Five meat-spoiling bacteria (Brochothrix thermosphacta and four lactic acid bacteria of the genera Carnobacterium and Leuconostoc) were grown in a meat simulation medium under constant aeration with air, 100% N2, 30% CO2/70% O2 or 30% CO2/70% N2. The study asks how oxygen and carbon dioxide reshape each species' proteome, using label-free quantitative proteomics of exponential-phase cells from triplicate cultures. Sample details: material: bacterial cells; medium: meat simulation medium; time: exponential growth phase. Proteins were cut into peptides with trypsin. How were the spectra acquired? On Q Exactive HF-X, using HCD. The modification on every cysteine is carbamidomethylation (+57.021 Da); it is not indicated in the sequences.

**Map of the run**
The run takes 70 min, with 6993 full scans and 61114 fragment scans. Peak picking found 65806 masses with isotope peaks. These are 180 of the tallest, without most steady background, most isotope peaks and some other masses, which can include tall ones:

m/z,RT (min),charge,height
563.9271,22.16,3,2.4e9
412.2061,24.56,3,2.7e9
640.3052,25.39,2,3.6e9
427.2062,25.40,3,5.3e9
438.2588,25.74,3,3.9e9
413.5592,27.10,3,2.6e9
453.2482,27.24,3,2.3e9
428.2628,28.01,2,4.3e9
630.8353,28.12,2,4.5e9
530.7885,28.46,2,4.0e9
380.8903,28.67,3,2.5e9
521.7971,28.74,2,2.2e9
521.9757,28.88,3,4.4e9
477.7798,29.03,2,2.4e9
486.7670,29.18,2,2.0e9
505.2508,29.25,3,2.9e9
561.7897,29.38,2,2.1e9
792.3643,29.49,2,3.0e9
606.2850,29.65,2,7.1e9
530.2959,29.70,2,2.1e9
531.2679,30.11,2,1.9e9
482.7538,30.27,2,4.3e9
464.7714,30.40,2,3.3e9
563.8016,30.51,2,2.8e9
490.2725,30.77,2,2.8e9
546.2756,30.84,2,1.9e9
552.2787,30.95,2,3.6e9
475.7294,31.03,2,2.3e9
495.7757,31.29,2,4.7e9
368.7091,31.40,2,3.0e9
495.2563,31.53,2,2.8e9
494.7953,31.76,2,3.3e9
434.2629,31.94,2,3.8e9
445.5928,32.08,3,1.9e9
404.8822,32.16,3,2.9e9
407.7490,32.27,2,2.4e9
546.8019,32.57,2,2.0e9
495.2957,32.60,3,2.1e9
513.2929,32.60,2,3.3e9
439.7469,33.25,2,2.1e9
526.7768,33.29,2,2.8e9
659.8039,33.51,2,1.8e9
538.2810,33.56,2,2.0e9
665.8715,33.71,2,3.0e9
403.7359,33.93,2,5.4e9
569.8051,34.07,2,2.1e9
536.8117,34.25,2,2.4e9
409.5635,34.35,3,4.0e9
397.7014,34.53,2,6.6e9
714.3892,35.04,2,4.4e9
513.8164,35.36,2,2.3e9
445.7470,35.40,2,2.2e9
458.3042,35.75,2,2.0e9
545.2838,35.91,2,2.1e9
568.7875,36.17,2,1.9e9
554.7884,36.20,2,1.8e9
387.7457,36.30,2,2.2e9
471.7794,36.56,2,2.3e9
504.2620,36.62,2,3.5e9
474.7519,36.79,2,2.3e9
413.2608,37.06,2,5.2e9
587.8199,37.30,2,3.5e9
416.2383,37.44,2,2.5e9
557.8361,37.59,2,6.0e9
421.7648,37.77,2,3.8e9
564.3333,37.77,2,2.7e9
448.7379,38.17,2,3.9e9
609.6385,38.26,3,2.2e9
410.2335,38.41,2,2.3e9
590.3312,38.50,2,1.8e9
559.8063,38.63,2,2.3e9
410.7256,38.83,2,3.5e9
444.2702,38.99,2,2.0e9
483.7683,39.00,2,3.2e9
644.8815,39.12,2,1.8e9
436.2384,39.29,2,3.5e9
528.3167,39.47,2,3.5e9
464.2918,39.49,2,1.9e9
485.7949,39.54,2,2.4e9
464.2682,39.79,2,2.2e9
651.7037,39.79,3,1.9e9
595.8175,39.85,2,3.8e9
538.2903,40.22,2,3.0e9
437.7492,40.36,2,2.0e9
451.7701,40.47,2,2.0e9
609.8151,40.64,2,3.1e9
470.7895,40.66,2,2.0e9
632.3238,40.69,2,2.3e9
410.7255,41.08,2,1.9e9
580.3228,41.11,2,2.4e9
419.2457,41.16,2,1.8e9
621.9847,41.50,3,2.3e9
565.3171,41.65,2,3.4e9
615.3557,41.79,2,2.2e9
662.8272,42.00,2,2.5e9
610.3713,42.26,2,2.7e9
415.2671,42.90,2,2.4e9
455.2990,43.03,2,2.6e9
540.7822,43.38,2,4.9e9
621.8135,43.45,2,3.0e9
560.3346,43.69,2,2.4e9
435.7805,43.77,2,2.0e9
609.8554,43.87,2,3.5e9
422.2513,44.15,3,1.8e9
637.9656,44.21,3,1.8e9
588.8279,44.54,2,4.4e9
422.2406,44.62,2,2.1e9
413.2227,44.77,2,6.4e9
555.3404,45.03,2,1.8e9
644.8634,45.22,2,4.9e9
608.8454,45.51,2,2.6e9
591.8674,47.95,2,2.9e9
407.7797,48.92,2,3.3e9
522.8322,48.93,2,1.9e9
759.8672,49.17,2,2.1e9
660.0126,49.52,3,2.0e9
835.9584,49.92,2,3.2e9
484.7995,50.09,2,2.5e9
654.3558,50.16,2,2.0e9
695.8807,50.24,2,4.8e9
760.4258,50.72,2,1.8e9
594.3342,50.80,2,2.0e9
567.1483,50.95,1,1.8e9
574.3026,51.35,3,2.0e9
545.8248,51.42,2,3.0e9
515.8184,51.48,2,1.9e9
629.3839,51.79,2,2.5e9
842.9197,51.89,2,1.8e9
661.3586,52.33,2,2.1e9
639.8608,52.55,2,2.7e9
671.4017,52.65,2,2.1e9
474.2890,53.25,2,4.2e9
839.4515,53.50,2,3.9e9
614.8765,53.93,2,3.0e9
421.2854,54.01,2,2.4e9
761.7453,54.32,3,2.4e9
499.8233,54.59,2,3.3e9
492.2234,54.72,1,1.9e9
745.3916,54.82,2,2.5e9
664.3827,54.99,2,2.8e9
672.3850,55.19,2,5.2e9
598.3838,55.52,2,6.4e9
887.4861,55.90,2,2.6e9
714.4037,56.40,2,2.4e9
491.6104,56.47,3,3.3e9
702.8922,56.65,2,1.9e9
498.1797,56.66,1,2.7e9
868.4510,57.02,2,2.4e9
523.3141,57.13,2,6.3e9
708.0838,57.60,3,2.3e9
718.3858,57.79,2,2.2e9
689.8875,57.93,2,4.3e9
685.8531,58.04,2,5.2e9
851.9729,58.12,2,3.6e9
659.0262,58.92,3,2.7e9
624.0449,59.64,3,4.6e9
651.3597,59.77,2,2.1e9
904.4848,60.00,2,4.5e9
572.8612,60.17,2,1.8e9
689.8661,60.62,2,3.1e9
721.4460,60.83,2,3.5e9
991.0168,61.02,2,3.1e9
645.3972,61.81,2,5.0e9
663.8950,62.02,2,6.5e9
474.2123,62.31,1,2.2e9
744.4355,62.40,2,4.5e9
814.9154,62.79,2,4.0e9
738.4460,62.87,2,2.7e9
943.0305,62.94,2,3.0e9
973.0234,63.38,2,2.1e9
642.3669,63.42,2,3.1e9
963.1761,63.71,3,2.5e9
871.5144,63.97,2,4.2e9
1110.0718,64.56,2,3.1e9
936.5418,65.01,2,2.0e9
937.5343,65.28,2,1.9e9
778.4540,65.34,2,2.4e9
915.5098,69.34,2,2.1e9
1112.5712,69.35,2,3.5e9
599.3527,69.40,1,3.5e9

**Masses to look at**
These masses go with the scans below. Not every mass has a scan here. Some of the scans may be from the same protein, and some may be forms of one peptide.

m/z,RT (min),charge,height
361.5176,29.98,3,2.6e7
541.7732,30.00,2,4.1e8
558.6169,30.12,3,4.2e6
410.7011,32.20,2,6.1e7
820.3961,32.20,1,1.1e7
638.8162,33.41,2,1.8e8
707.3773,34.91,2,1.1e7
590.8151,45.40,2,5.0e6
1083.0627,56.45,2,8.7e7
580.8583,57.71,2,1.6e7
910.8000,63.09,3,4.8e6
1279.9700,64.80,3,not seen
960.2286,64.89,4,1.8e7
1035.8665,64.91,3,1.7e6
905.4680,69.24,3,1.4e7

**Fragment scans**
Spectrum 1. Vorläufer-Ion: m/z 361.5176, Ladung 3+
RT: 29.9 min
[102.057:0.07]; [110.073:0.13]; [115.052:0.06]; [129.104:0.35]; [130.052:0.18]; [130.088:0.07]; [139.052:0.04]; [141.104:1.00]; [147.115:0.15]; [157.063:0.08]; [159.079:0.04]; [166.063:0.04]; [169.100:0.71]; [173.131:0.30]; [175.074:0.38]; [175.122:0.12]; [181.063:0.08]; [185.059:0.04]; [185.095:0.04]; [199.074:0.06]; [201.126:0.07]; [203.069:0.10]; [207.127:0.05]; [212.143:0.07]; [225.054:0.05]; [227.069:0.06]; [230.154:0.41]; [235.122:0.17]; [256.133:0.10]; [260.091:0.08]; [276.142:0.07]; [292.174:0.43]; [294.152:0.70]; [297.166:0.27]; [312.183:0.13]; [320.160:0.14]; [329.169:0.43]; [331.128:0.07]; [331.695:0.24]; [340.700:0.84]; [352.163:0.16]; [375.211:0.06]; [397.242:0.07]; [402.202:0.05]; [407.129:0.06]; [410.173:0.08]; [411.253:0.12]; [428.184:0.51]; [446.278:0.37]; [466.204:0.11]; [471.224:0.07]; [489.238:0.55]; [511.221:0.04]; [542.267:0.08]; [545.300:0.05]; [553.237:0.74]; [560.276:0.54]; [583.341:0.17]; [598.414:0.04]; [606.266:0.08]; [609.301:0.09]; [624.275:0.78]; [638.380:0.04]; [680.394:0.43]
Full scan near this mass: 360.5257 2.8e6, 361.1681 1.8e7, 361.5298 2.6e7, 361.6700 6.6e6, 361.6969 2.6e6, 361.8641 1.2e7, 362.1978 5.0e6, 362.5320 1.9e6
Assigned peaks:
102.057: a1
110.073: H immonium
175.122: y1
227.069: b2-H2O
312.183: y2
375.211: y6-H2O++
411.253: y3
638.380: y5
Peptide call: EDAENLVHR - 90%
From: Alpha-glycerophosphate oxidase (CKN69_02140, A0A7Z8D185)

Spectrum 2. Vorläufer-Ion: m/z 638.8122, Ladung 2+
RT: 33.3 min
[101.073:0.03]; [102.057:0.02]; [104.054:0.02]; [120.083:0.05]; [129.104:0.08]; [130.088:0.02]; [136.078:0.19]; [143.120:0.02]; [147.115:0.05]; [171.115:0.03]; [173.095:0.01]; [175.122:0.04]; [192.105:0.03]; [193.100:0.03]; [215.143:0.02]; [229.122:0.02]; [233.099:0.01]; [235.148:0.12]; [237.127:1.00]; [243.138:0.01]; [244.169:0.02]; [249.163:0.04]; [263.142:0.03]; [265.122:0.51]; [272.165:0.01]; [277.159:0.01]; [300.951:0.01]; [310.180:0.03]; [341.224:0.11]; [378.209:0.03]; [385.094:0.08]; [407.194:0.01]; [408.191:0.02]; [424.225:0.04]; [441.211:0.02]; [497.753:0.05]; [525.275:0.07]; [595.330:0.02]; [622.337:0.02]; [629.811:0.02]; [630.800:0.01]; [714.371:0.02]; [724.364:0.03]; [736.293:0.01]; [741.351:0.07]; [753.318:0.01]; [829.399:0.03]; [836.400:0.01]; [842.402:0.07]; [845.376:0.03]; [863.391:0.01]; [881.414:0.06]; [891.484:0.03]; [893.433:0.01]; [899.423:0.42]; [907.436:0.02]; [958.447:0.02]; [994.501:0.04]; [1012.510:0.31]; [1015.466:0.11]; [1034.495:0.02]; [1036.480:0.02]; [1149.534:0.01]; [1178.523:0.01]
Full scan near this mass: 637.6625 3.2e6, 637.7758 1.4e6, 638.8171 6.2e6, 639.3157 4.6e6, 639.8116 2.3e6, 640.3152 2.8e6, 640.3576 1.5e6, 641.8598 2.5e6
Assigned peaks:
129.104: y1-H2O
130.088: y1-NH3
136.078: Y immonium
143.120: int. IG-CO
147.115: y1
171.115: int. IG
237.127: a2
249.163: int. YI-CO
265.122: b2
272.165: int. IGT
277.159: int. YI
310.180: y2
378.209: b3
407.194: y3-NH3
424.225: y3
441.211: y8-H2O++
497.753: y9-H2O++
525.275: y4
629.811: precursor-H2O++
741.351: y6
842.402: y7
881.414: y8-H2O
899.423: y8
994.501: y9-H2O
1012.510: y9
Peptide call: TYIGTTDTNYK - 90%
From: Alpha-glycerophosphate oxidase (CKN69_02140, A0A7Z8D185)

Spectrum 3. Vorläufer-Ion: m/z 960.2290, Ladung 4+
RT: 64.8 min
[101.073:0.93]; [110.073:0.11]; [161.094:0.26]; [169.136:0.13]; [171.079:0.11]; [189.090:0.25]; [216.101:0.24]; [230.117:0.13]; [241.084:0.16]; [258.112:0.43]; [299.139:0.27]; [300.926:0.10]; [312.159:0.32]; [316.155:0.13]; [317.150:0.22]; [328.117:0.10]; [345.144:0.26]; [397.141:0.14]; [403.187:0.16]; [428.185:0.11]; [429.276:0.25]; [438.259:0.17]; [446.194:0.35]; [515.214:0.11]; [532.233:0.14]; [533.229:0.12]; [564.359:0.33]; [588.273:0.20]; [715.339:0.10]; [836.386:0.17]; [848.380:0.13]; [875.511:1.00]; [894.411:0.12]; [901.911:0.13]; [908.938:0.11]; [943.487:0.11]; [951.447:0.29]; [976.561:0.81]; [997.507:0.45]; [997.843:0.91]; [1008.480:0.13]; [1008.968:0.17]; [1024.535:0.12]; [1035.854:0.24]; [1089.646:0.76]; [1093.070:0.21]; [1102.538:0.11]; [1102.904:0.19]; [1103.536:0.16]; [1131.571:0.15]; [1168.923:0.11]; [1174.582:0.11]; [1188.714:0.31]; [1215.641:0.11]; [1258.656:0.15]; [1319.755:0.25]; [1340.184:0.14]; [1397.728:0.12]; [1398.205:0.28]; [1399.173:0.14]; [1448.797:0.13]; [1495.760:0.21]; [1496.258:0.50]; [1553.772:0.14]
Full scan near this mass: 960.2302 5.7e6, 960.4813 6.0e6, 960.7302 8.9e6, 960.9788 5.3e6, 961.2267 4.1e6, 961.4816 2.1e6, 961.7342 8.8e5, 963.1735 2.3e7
Assigned peaks:
101.073: Q immonium
110.073: H immonium
161.094: a2
171.079: b2-H2O
189.090: b2
216.101: int. SQ
230.117: int. QE-CO
258.112: int. QE
299.139: b3-H2O
312.159: int. DPV
316.155: int. SLD
317.150: b3
345.144: int. SQE
403.187: int. SSLD
428.185: b4-H2O
438.259: y7++
446.194: b4
515.214: b5-H2O
533.229: b5
564.359: y4
715.339: b7-H2O
848.380: b8
875.511: y7
976.561: y8
997.507: y25+++
997.843: y25+++ isotope
1024.535: y17++
1035.854: y26+++
1089.646: y9
1093.070: y18++
1131.571: y29+++
1174.582: y30+++
1188.714: y10
1258.656: y21++
1319.755: y11
1340.184: y22++
1448.797: y12
1495.760: y25++
1496.258: y25++ isotope
Peptide call: TSQESSLDPVDYSMLHYGLEHEMVITPVDYLLR - 99%
From: Alpha-glycerophosphate oxidase (CKN69_02140, A0A7Z8D185)

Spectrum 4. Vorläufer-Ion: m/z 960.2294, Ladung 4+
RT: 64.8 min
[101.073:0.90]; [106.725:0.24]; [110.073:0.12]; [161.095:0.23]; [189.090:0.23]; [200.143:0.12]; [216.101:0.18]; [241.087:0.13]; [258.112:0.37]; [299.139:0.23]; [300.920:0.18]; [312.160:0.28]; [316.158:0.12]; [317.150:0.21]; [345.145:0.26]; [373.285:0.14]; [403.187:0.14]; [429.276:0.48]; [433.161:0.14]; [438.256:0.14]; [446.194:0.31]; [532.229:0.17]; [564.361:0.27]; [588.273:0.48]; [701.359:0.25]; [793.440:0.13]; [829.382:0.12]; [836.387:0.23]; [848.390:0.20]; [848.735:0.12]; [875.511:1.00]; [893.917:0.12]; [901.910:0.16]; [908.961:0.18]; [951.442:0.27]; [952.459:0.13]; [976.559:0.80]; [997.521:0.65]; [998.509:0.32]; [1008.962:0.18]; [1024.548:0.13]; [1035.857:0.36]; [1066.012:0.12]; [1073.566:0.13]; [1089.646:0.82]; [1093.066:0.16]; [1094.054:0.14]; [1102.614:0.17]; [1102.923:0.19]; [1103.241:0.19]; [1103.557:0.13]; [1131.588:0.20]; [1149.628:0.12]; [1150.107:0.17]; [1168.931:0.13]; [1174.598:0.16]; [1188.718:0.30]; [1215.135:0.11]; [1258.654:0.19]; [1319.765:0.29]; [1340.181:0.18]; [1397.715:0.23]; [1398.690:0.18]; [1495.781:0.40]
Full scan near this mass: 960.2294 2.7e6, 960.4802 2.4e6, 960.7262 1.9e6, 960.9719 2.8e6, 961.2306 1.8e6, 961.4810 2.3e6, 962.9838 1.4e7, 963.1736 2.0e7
Same precursor as scan 3 and at about the same time. The peaks in common include scan 3's y18++, y21++, y22++, y25++, y25+++, y26+++, y29+++ and y30+++.
Assigned peaks:
101.073: Q immonium
110.073: H immonium
161.095: a2
189.090: b2
299.139: b3-H2O
312.160: int. DPV
317.150: b3
345.145: int. SQE
403.187: int. SSLD
438.256: y7++
446.194: b4
564.361: y4
793.440: y13++
875.511: y7
976.559: y8
997.521: y25+++
1024.548: y17++
1035.857: y26+++
1073.566: y27+++
1089.646: y9
1093.066: y18++
1131.588: y29+++
1149.628: y19++
1174.598: y30+++
1188.718: y10
1215.135: y20++
1258.654: y21++
1319.765: y11
1340.181: y22++
1397.715: y23++
1495.781: y25++
Peptide call: TSQESSLDPVDYSMLHYGLEHEMVITPVDYLLR - 90%
From: Alpha-glycerophosphate oxidase (CKN69_02140, A0A7Z8D185)

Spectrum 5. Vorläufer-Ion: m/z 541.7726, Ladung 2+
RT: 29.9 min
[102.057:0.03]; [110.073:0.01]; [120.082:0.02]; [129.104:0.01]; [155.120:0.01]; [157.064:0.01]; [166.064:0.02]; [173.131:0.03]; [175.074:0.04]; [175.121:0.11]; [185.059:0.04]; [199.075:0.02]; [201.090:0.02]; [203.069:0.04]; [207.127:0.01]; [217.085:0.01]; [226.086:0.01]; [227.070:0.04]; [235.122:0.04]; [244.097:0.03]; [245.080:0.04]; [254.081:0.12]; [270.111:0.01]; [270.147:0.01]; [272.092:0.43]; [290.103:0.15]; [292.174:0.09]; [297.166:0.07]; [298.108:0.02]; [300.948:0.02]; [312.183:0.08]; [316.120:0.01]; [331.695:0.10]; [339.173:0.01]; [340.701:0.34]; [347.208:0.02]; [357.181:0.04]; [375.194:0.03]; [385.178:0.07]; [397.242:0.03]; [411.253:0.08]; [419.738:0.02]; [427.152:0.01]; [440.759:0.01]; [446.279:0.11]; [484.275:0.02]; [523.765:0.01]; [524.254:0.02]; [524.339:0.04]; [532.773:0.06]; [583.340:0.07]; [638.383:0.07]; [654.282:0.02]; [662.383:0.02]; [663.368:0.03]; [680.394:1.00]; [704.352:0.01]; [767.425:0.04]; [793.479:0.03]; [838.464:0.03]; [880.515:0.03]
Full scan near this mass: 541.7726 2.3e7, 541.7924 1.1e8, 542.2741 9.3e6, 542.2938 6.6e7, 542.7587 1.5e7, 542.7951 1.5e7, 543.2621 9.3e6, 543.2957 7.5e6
Same neutral mass as scan 1, in a different charge state and at about the same time. Shared peaks include scan 1's y1, y2, y3 and y5.
Assigned peaks:
102.057: a1
110.073: H immonium
175.121: y1
217.085: a2
227.070: b2-H2O
245.080: b2
298.108: b3-H2O
312.183: y2
316.120: b3
411.253: y3
419.738: y7++
427.152: b4-H2O
524.339: y4
532.773: precursor-H2O++
638.383: y5
654.282: b6-H2O
767.425: y6
838.464: y7
Peptide call: EDAENLVHR - 99%
From: Alpha-glycerophosphate oxidase (CKN69_02140, A0A7Z8D185)

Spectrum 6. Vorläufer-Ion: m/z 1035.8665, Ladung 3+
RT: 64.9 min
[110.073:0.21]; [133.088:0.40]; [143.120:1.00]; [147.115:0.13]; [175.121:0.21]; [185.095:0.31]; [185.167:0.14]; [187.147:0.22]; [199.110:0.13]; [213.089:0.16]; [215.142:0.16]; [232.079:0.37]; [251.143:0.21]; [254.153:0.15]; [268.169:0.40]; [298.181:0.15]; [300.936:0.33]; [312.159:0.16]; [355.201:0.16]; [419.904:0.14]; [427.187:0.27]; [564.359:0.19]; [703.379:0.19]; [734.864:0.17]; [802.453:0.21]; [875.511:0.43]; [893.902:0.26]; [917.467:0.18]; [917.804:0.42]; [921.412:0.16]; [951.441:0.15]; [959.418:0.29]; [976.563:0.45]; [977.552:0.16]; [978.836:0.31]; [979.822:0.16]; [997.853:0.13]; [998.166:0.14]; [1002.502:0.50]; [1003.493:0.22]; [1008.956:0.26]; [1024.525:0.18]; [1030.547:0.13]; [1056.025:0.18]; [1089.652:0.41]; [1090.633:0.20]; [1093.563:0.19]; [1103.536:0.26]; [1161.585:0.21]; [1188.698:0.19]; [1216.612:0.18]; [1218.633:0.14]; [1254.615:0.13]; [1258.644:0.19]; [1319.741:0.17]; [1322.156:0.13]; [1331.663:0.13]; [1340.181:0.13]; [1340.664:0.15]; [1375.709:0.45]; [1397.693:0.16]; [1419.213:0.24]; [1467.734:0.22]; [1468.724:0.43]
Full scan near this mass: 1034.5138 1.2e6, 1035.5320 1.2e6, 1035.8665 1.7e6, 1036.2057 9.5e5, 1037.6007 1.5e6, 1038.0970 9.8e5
Relative to scan 3, the neutral mass is about 732.31 Da lighter. Shared peaks include that scan's y7, y8, y9, y10, y11, y17++, y21++ and y22++.
Assigned peaks:
110.073: H immonium
175.121: y1
185.095: a2
213.089: b2
298.181: int. TPV
312.159: b3
427.187: b4
564.359: y4
875.511: y7
893.902: b15++
921.412: b8
959.418: b16++
976.563: y8
1008.956: b17++
1024.525: y17++
1089.652: y9
1188.698: y10
1258.644: y21++
1319.741: y11
1331.663: y22-NH3++
1340.181: y22++
1397.693: y23++
Peptide call: DPVDYSMLHYGLEHEMVITPVDYLLR - 90%
From: Alpha-glycerophosphate oxidase (CKN69_02140, A0A7Z8D185)

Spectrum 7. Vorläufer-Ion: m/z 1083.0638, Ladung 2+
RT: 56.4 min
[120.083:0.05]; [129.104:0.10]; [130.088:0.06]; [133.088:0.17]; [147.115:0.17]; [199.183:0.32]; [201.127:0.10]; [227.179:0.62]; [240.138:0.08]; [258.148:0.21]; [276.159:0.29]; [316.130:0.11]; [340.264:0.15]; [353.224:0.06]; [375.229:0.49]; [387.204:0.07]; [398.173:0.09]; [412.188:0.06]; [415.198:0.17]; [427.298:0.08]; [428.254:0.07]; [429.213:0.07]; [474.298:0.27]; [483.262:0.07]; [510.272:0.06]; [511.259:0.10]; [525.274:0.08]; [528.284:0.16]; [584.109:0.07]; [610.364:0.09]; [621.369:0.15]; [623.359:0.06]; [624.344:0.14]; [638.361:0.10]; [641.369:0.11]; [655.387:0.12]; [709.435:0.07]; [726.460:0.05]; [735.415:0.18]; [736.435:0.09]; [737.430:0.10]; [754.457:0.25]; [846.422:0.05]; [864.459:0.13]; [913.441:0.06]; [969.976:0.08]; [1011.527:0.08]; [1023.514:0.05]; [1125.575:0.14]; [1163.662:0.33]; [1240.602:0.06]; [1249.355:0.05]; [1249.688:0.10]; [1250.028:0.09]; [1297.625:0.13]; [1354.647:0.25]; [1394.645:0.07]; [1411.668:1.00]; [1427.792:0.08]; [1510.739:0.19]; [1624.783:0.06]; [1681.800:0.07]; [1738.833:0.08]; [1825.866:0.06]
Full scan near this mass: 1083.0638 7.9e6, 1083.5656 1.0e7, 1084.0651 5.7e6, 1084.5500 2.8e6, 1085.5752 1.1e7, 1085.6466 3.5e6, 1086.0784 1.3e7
Assigned peaks:
120.083: F immonium
129.104: y1-H2O
130.088: y1-NH3
147.115: y1
199.183: a2
201.127: int. LS
227.179: b2
258.148: y2-H2O
276.159: y2
316.130: int. SGGN
340.264: b3
375.229: y3
427.298: b4
474.298: y4
621.369: y5
638.361: b7-NH3
655.387: b7
726.460: a8
735.415: y6
737.430: b8-NH3
754.457: b8
864.459: y7
913.441: y18++
969.976: y19++
1011.527: y8
1125.575: y9
1240.602: y10
1297.625: y11
1354.647: y12
1394.645: y13-NH3
1411.668: y13
1510.739: y14
1624.783: y15
1681.800: y16
1738.833: y17
1825.866: y18
Peptide call: LLLSGGNVGGGDNFENFVVEK - 99%
From: Alpha-glycerophosphate oxidase (CKN69_02140, A0A7Z8D185)

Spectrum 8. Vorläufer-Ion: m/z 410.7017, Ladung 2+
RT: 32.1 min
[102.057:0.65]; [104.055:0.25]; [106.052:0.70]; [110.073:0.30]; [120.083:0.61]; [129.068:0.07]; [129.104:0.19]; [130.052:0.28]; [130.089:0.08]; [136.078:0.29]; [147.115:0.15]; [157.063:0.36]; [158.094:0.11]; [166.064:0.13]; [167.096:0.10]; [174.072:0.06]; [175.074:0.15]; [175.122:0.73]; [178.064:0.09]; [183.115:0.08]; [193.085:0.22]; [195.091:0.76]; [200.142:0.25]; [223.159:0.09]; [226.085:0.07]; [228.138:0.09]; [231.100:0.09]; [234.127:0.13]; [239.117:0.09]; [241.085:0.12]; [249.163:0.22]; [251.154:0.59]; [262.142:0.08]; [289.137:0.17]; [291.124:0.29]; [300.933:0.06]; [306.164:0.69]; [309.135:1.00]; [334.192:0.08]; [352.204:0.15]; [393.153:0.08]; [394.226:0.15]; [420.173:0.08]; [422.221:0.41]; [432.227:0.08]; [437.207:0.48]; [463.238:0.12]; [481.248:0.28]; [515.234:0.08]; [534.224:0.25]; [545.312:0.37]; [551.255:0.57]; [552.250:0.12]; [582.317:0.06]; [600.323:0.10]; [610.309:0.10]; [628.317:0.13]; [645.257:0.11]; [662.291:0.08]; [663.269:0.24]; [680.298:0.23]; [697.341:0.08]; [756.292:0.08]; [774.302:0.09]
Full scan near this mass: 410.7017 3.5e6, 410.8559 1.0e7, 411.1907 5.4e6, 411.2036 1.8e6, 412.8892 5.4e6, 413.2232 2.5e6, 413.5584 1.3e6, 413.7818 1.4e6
Assigned peaks:
102.057: E immonium
106.052: y1
110.073: H immonium
120.083: F immonium
175.074: y2-H2O
193.085: y2
223.159: a2
251.154: b2
334.192: b3-H2O
352.204: b3
463.238: b4-H2O
481.248: b4
515.234: int. HTEF
600.323: a5
610.309: b5-H2O
628.317: b5
697.341: b6-H2O
Peptide call: LHTEFSS - 99%
From: Alpha-glycerophosphate oxidase (CKN69_02140, A0A7Z8D185)

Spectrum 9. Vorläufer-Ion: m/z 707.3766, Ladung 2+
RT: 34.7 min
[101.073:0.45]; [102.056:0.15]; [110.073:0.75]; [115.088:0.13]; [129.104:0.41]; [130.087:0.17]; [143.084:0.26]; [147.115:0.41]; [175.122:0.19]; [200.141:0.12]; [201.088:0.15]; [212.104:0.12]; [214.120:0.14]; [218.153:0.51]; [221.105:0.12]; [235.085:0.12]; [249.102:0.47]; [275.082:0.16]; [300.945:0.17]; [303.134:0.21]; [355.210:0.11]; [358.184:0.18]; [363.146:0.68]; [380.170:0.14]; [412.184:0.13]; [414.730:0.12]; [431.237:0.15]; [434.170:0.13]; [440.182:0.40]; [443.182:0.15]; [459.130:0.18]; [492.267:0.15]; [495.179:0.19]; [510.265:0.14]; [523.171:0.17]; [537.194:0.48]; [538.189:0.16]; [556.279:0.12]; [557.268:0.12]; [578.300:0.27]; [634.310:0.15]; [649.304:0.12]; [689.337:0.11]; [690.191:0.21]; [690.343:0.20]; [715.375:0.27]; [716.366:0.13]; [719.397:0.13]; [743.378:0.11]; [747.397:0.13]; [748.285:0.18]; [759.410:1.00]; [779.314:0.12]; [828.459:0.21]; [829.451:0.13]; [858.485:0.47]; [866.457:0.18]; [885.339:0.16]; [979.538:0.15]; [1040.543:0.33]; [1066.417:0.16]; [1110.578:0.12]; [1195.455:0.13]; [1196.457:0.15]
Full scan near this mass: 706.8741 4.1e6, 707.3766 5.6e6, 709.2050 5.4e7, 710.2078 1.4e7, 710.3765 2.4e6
Assigned peaks:
110.073: H immonium
129.104: y1-H2O
130.087: y1-NH3
147.115: y1
200.141: y2-H2O
218.153: y2
303.134: b3
355.210: y3
434.170: b4
492.267: y4
719.397: y6
866.457: y7
979.538: y8
1110.578: y9
Peptide call: SSQMLFNIHHAK isolated at M+1 - 90%
From: Alpha-glycerophosphate oxidase (CKN69_02140, A0A7Z8D185)

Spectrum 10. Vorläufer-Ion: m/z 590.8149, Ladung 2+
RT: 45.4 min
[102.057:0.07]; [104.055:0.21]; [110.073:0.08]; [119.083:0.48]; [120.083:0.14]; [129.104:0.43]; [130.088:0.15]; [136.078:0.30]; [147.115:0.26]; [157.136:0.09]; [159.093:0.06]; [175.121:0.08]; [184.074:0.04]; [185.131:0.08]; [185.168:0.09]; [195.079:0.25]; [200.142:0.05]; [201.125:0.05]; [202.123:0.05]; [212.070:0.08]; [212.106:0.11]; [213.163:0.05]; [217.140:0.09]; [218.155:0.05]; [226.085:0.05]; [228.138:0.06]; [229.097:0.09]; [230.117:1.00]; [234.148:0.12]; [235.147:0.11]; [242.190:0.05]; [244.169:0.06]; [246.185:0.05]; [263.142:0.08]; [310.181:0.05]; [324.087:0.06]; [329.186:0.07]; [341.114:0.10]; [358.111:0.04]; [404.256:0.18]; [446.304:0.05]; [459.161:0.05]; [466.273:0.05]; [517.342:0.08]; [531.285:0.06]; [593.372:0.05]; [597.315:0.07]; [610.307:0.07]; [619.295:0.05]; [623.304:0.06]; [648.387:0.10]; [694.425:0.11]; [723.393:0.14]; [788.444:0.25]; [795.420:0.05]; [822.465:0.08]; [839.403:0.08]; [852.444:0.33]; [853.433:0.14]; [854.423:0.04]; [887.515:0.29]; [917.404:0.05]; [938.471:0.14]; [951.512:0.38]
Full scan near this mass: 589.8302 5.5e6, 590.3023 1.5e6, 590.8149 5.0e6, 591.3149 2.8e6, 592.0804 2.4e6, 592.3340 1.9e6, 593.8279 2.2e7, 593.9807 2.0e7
Assigned peaks:
104.055: M immonium
129.104: y1-H2O
130.088: y1-NH3
147.115: y1
202.123: a2
212.106: b2-H2O
230.117: b2
234.148: y2
329.186: b3
404.256: y4
517.342: y5
531.285: y10-H2O++
648.387: y6
788.444: y8-CH4SO
795.420: y7
852.444: y8
887.515: y9-CH4SO
951.512: y9
Peptide call: TQVGM(ox)MLGLSK - 90% / TQVGMM(ox)LGLSK - 5%
From: Alpha-glycerophosphate oxidase (CKN69_02140, A0A7Z8D185)

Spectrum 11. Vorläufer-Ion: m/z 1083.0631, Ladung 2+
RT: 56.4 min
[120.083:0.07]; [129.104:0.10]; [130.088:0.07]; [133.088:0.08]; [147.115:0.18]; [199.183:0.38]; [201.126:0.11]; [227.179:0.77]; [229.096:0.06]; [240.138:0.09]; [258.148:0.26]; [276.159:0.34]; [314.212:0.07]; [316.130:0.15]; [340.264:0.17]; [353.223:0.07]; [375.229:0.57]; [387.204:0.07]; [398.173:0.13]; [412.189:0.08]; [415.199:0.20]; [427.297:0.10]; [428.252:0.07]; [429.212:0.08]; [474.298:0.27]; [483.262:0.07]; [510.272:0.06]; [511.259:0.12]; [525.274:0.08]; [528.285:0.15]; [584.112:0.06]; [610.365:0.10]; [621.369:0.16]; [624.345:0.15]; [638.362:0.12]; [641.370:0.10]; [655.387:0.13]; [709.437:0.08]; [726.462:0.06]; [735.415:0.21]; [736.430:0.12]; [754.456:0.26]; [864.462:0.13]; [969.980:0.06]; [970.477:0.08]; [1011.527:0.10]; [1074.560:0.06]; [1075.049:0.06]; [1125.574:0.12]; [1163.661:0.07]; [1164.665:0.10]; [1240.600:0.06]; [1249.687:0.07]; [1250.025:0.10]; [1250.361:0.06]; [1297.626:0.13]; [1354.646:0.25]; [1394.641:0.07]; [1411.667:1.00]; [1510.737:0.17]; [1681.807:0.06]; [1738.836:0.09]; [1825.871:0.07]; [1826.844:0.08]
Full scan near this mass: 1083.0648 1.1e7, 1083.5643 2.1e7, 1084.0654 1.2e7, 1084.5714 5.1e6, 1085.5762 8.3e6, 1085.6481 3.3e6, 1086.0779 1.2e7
Same precursor as scan 7 and at about the same time. Recurring here: that scan's y11, y12, y13, y14, y16, y17, y18 and y19++.
Assigned peaks:
120.083: F immonium
129.104: y1-H2O
130.088: y1-NH3
147.115: y1
199.183: a2
201.126: int. LS
227.179: b2
229.096: int. GGN
258.148: y2-H2O
276.159: y2
314.212: int. LLS
316.130: int. SGGN
340.264: b3
375.229: y3
427.297: b4
474.298: y4
621.369: y5
638.362: b7-NH3
655.387: b7
726.462: a8
735.415: y6
754.456: b8
864.462: y7
969.980: y19++
970.477: y19++ isotope
1011.527: y8
1125.574: y9
1240.600: y10
1297.626: y11
1354.646: y12
1394.641: y13-NH3
1411.667: y13
1510.737: y14
1681.807: y16
1738.836: y17
1825.871: y18
Peptide call: LLLSGGNVGGGDNFENFVVEK - 99%
From: Alpha-glycerophosphate oxidase (CKN69_02140, A0A7Z8D185)

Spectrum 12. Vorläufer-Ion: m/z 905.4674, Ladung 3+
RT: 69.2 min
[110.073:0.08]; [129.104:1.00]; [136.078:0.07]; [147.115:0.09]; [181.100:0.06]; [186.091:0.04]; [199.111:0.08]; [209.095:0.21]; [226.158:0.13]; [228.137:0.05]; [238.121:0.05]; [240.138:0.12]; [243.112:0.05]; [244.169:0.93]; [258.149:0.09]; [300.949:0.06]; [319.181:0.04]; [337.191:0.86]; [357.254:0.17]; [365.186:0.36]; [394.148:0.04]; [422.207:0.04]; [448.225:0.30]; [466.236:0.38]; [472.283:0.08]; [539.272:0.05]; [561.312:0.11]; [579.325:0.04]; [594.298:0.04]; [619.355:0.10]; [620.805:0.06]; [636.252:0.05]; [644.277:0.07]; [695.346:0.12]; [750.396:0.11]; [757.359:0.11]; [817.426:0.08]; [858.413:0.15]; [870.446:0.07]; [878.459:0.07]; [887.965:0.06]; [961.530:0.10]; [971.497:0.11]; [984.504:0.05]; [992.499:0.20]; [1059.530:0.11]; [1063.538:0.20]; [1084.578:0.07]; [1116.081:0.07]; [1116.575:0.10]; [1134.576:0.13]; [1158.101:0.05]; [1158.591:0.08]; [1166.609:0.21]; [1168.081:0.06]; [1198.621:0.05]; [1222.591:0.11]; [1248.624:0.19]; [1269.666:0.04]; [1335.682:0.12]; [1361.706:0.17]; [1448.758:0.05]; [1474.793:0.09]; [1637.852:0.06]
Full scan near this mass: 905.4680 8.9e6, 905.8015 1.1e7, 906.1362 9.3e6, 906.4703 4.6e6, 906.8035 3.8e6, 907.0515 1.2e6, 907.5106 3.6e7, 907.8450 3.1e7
Assigned peaks:
110.073: H immonium
129.104: y1-H2O
136.078: Y immonium
147.115: y1
186.091: int. NA
199.111: a2
209.095: b2-H2O
226.158: y2-H2O
228.137: int. LN
240.138: int. GVT-H2O
243.112: int. NQ
244.169: y2
258.149: int. GVT
357.254: y3
365.186: b4-H2O
394.148: int. MFD
466.236: b5-H2O
472.283: y4
539.272: b10++
579.325: b6-H2O
619.355: y5
620.805: b11++
750.396: y6
817.426: b15-H2O++
878.459: y7
887.965: y15++
992.499: y8
1059.530: y18++
1063.538: y9
1116.081: y19++
1116.575: y10-H2O
1134.576: y10
1166.609: y20++
1222.591: b11-H2O
1248.624: y11
1335.682: b12-H2O
1361.706: y12
1448.758: b13-H2O
1474.793: y13
1637.852: y14
Peptide call: EPGVTLEDVHYILNAANQMFDIPK - 99%
From: Alpha-glycerophosphate oxidase (CKN69_02140, A0A7Z8D185)

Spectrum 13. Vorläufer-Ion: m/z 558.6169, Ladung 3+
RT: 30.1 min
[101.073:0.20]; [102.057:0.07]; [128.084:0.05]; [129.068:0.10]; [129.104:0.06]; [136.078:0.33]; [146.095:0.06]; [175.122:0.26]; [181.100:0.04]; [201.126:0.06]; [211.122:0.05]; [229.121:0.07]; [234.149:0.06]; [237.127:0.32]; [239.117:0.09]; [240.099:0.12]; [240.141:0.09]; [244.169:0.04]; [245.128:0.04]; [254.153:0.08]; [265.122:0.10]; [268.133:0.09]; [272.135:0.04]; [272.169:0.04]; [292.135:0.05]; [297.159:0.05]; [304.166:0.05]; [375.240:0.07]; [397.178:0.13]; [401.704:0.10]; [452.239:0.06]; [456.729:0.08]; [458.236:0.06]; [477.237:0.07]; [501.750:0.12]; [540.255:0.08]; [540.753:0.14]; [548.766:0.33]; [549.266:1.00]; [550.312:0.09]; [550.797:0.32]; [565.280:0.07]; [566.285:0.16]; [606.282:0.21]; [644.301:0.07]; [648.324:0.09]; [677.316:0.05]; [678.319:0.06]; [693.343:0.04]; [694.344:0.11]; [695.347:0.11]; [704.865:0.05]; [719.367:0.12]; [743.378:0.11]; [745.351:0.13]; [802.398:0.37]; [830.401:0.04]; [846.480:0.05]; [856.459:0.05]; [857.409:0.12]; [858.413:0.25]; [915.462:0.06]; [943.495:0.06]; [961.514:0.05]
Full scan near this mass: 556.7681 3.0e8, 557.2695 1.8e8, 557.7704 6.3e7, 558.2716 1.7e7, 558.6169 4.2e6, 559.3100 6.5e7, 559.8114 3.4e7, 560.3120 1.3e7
Assigned peaks:
129.104: y1-H2O
136.078: Y immonium
237.127: a2
244.169: y2
265.122: b2
272.169: y5++
452.239: y8-H2O++
648.324: y12++
704.865: y13++
Peptide call: TYIGTTDTNYKGNPK isolated at M+1 - 45%
From: Alpha-glycerophosphate oxidase (CKN69_02140, A0A7Z8D185), if the peptide is right

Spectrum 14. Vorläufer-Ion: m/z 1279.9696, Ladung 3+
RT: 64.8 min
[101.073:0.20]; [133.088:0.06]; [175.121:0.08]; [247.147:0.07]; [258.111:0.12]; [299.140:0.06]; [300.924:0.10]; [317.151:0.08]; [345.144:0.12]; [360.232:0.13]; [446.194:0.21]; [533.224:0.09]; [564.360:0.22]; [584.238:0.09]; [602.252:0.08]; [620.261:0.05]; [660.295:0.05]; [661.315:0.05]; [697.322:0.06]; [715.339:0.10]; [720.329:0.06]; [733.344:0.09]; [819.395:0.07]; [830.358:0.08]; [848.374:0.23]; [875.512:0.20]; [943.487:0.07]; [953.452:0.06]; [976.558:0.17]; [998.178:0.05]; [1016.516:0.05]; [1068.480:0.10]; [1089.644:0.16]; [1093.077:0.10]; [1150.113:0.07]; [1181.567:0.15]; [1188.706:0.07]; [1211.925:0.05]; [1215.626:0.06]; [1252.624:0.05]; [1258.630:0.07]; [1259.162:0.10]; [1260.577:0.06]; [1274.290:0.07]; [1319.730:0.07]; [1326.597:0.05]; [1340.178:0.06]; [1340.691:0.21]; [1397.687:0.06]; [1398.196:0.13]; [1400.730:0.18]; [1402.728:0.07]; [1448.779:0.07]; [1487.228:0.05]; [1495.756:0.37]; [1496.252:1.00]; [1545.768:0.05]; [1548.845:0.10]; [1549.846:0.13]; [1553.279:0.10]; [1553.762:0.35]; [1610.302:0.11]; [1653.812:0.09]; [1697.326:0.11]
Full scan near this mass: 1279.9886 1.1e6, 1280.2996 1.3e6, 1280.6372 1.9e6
Same neutral mass as scan 3, in a different charge state and at about the same time. Shared peaks include scan 3's y9, y10, y11, y12, y18++, y21++, y22++ and y25++.
Assigned peaks:
101.073: Q immonium
175.121: y1
299.140: b3-H2O
317.151: b3
345.144: int. SQE
446.194: b4
533.224: b5
564.360: y4
602.252: b6-H2O
620.261: b6
715.339: b7-H2O
733.344: b7
830.358: b8-H2O
848.374: b8
875.512: y7
976.558: y8
1089.644: y9
1093.077: y18++
1188.706: y10
1258.630: y21++
1274.290: precursor-NH3+++
1319.730: y11
1340.178: y22++
1397.687: y23++
1398.196: y23++ isotope
1448.779: y12
1487.228: y25-NH3++
1495.756: y25++
1496.252: y25++ isotope
1553.279: y26++
Peptide call: TSQESSLDPVDYSMLHYGLEHEMVITPVDYLLR - 99%
From: Alpha-glycerophosphate oxidase (CKN69_02140, A0A7Z8D185)

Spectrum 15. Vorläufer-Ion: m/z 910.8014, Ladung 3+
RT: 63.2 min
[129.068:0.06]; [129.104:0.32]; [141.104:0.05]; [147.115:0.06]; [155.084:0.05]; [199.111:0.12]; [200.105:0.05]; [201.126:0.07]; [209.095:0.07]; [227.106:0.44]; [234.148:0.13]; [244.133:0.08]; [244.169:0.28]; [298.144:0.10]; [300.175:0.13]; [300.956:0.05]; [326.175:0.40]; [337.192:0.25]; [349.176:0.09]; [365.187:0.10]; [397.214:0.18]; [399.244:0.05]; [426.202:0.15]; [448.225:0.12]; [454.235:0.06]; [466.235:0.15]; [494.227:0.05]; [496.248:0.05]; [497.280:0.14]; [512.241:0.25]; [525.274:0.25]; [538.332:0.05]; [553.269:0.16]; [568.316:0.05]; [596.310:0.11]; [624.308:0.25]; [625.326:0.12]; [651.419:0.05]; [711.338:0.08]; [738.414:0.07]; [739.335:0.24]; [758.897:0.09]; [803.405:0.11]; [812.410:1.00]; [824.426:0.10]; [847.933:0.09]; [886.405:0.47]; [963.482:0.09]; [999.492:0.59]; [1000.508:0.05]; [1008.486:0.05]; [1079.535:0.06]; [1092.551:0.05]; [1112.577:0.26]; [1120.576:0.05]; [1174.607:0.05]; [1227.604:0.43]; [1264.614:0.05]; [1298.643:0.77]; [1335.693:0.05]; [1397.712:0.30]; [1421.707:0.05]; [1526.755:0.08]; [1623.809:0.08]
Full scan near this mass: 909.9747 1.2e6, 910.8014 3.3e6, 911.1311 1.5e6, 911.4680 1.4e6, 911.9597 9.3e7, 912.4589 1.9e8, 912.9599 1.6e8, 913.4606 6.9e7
Compared with scan 12, the neutral mass is about 16.00 Da heavier. The peaks in common include scan 12's y1 and y2. Moved by the same mass, divided by the ion's charge: scan 12's y8 to 1008.486, y9 to 1079.535, y11 to 1264.614, y20++ to 1174.607.
Assigned peaks:
129.104: y1-H2O
147.115: y1
199.111: a2
209.095: b2-H2O
227.106: b2
244.169: y2
365.187: b4-H2O
466.235: b5-H2O
1008.486: y8
1079.535: y9
1174.607: y20++
1264.614: y11
Peptide call: EPGVTLEDVHYILNAANQM(ox)FDIPK - 90%
From: Alpha-glycerophosphate oxidase (CKN69_02140, A0A7Z8D185)

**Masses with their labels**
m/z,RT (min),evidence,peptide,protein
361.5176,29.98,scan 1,EDAENLVHR,Alpha-glycerophosphate oxidase (A0A7Z8D185)
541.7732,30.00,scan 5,EDAENLVHR,Alpha-glycerophosphate oxidase (A0A7Z8D185)
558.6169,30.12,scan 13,TYIGTTDTNYKGNPK isolated at M+1 (only a guess),"Alpha-glycerophosphate oxidase (A0A7Z8D185), if the peptide is right"
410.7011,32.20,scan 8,LHTEFSS,Alpha-glycerophosphate oxidase (A0A7Z8D185)
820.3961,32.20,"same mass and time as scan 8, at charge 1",LHTEFSS,Alpha-glycerophosphate oxidase (A0A7Z8D185)
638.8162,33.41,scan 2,TYIGTTDTNYK,Alpha-glycerophosphate oxidase (A0A7Z8D185)
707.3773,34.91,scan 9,SSQMLFNIHHAK isolated at M+1,Alpha-glycerophosphate oxidase (A0A7Z8D185)
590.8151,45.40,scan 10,TQVGM(ox)MLGLSK (site uncertain),Alpha-glycerophosphate oxidase (A0A7Z8D185)
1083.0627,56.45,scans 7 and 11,LLLSGGNVGGGDNFENFVVEK,Alpha-glycerophosphate oxidase (A0A7Z8D185)
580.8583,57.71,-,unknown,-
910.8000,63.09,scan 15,EPGVTLEDVHYILNAANQM(ox)FDIPK,Alpha-glycerophosphate oxidase (A0A7Z8D185)
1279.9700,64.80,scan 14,TSQESSLDPVDYSMLHYGLEHEMVITPVDYLLR,Alpha-glycerophosphate oxidase (A0A7Z8D185)
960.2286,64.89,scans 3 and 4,TSQESSLDPVDYSMLHYGLEHEMVITPVDYLLR,Alpha-glycerophosphate oxidase (A0A7Z8D185)
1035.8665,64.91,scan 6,DPVDYSMLHYGLEHEMVITPVDYLLR,Alpha-glycerophosphate oxidase (A0A7Z8D185)
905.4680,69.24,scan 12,EPGVTLEDVHYILNAANQMFDIPK,Alpha-glycerophosphate oxidase (A0A7Z8D185)

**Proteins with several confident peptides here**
- Scans 1, 2, 3, 4, 5, 6, 7, 8, 9, 10, 11, 12, 14 and 15: 9 peptides of Alpha-glycerophosphate oxidase (CKN69_02140, A0A7Z8D185). These scans cover residues 292-302, 307-330, 412-452, 466-498, 500-511 and 545-551 of its 551 residues. Scan 13 may belong here too.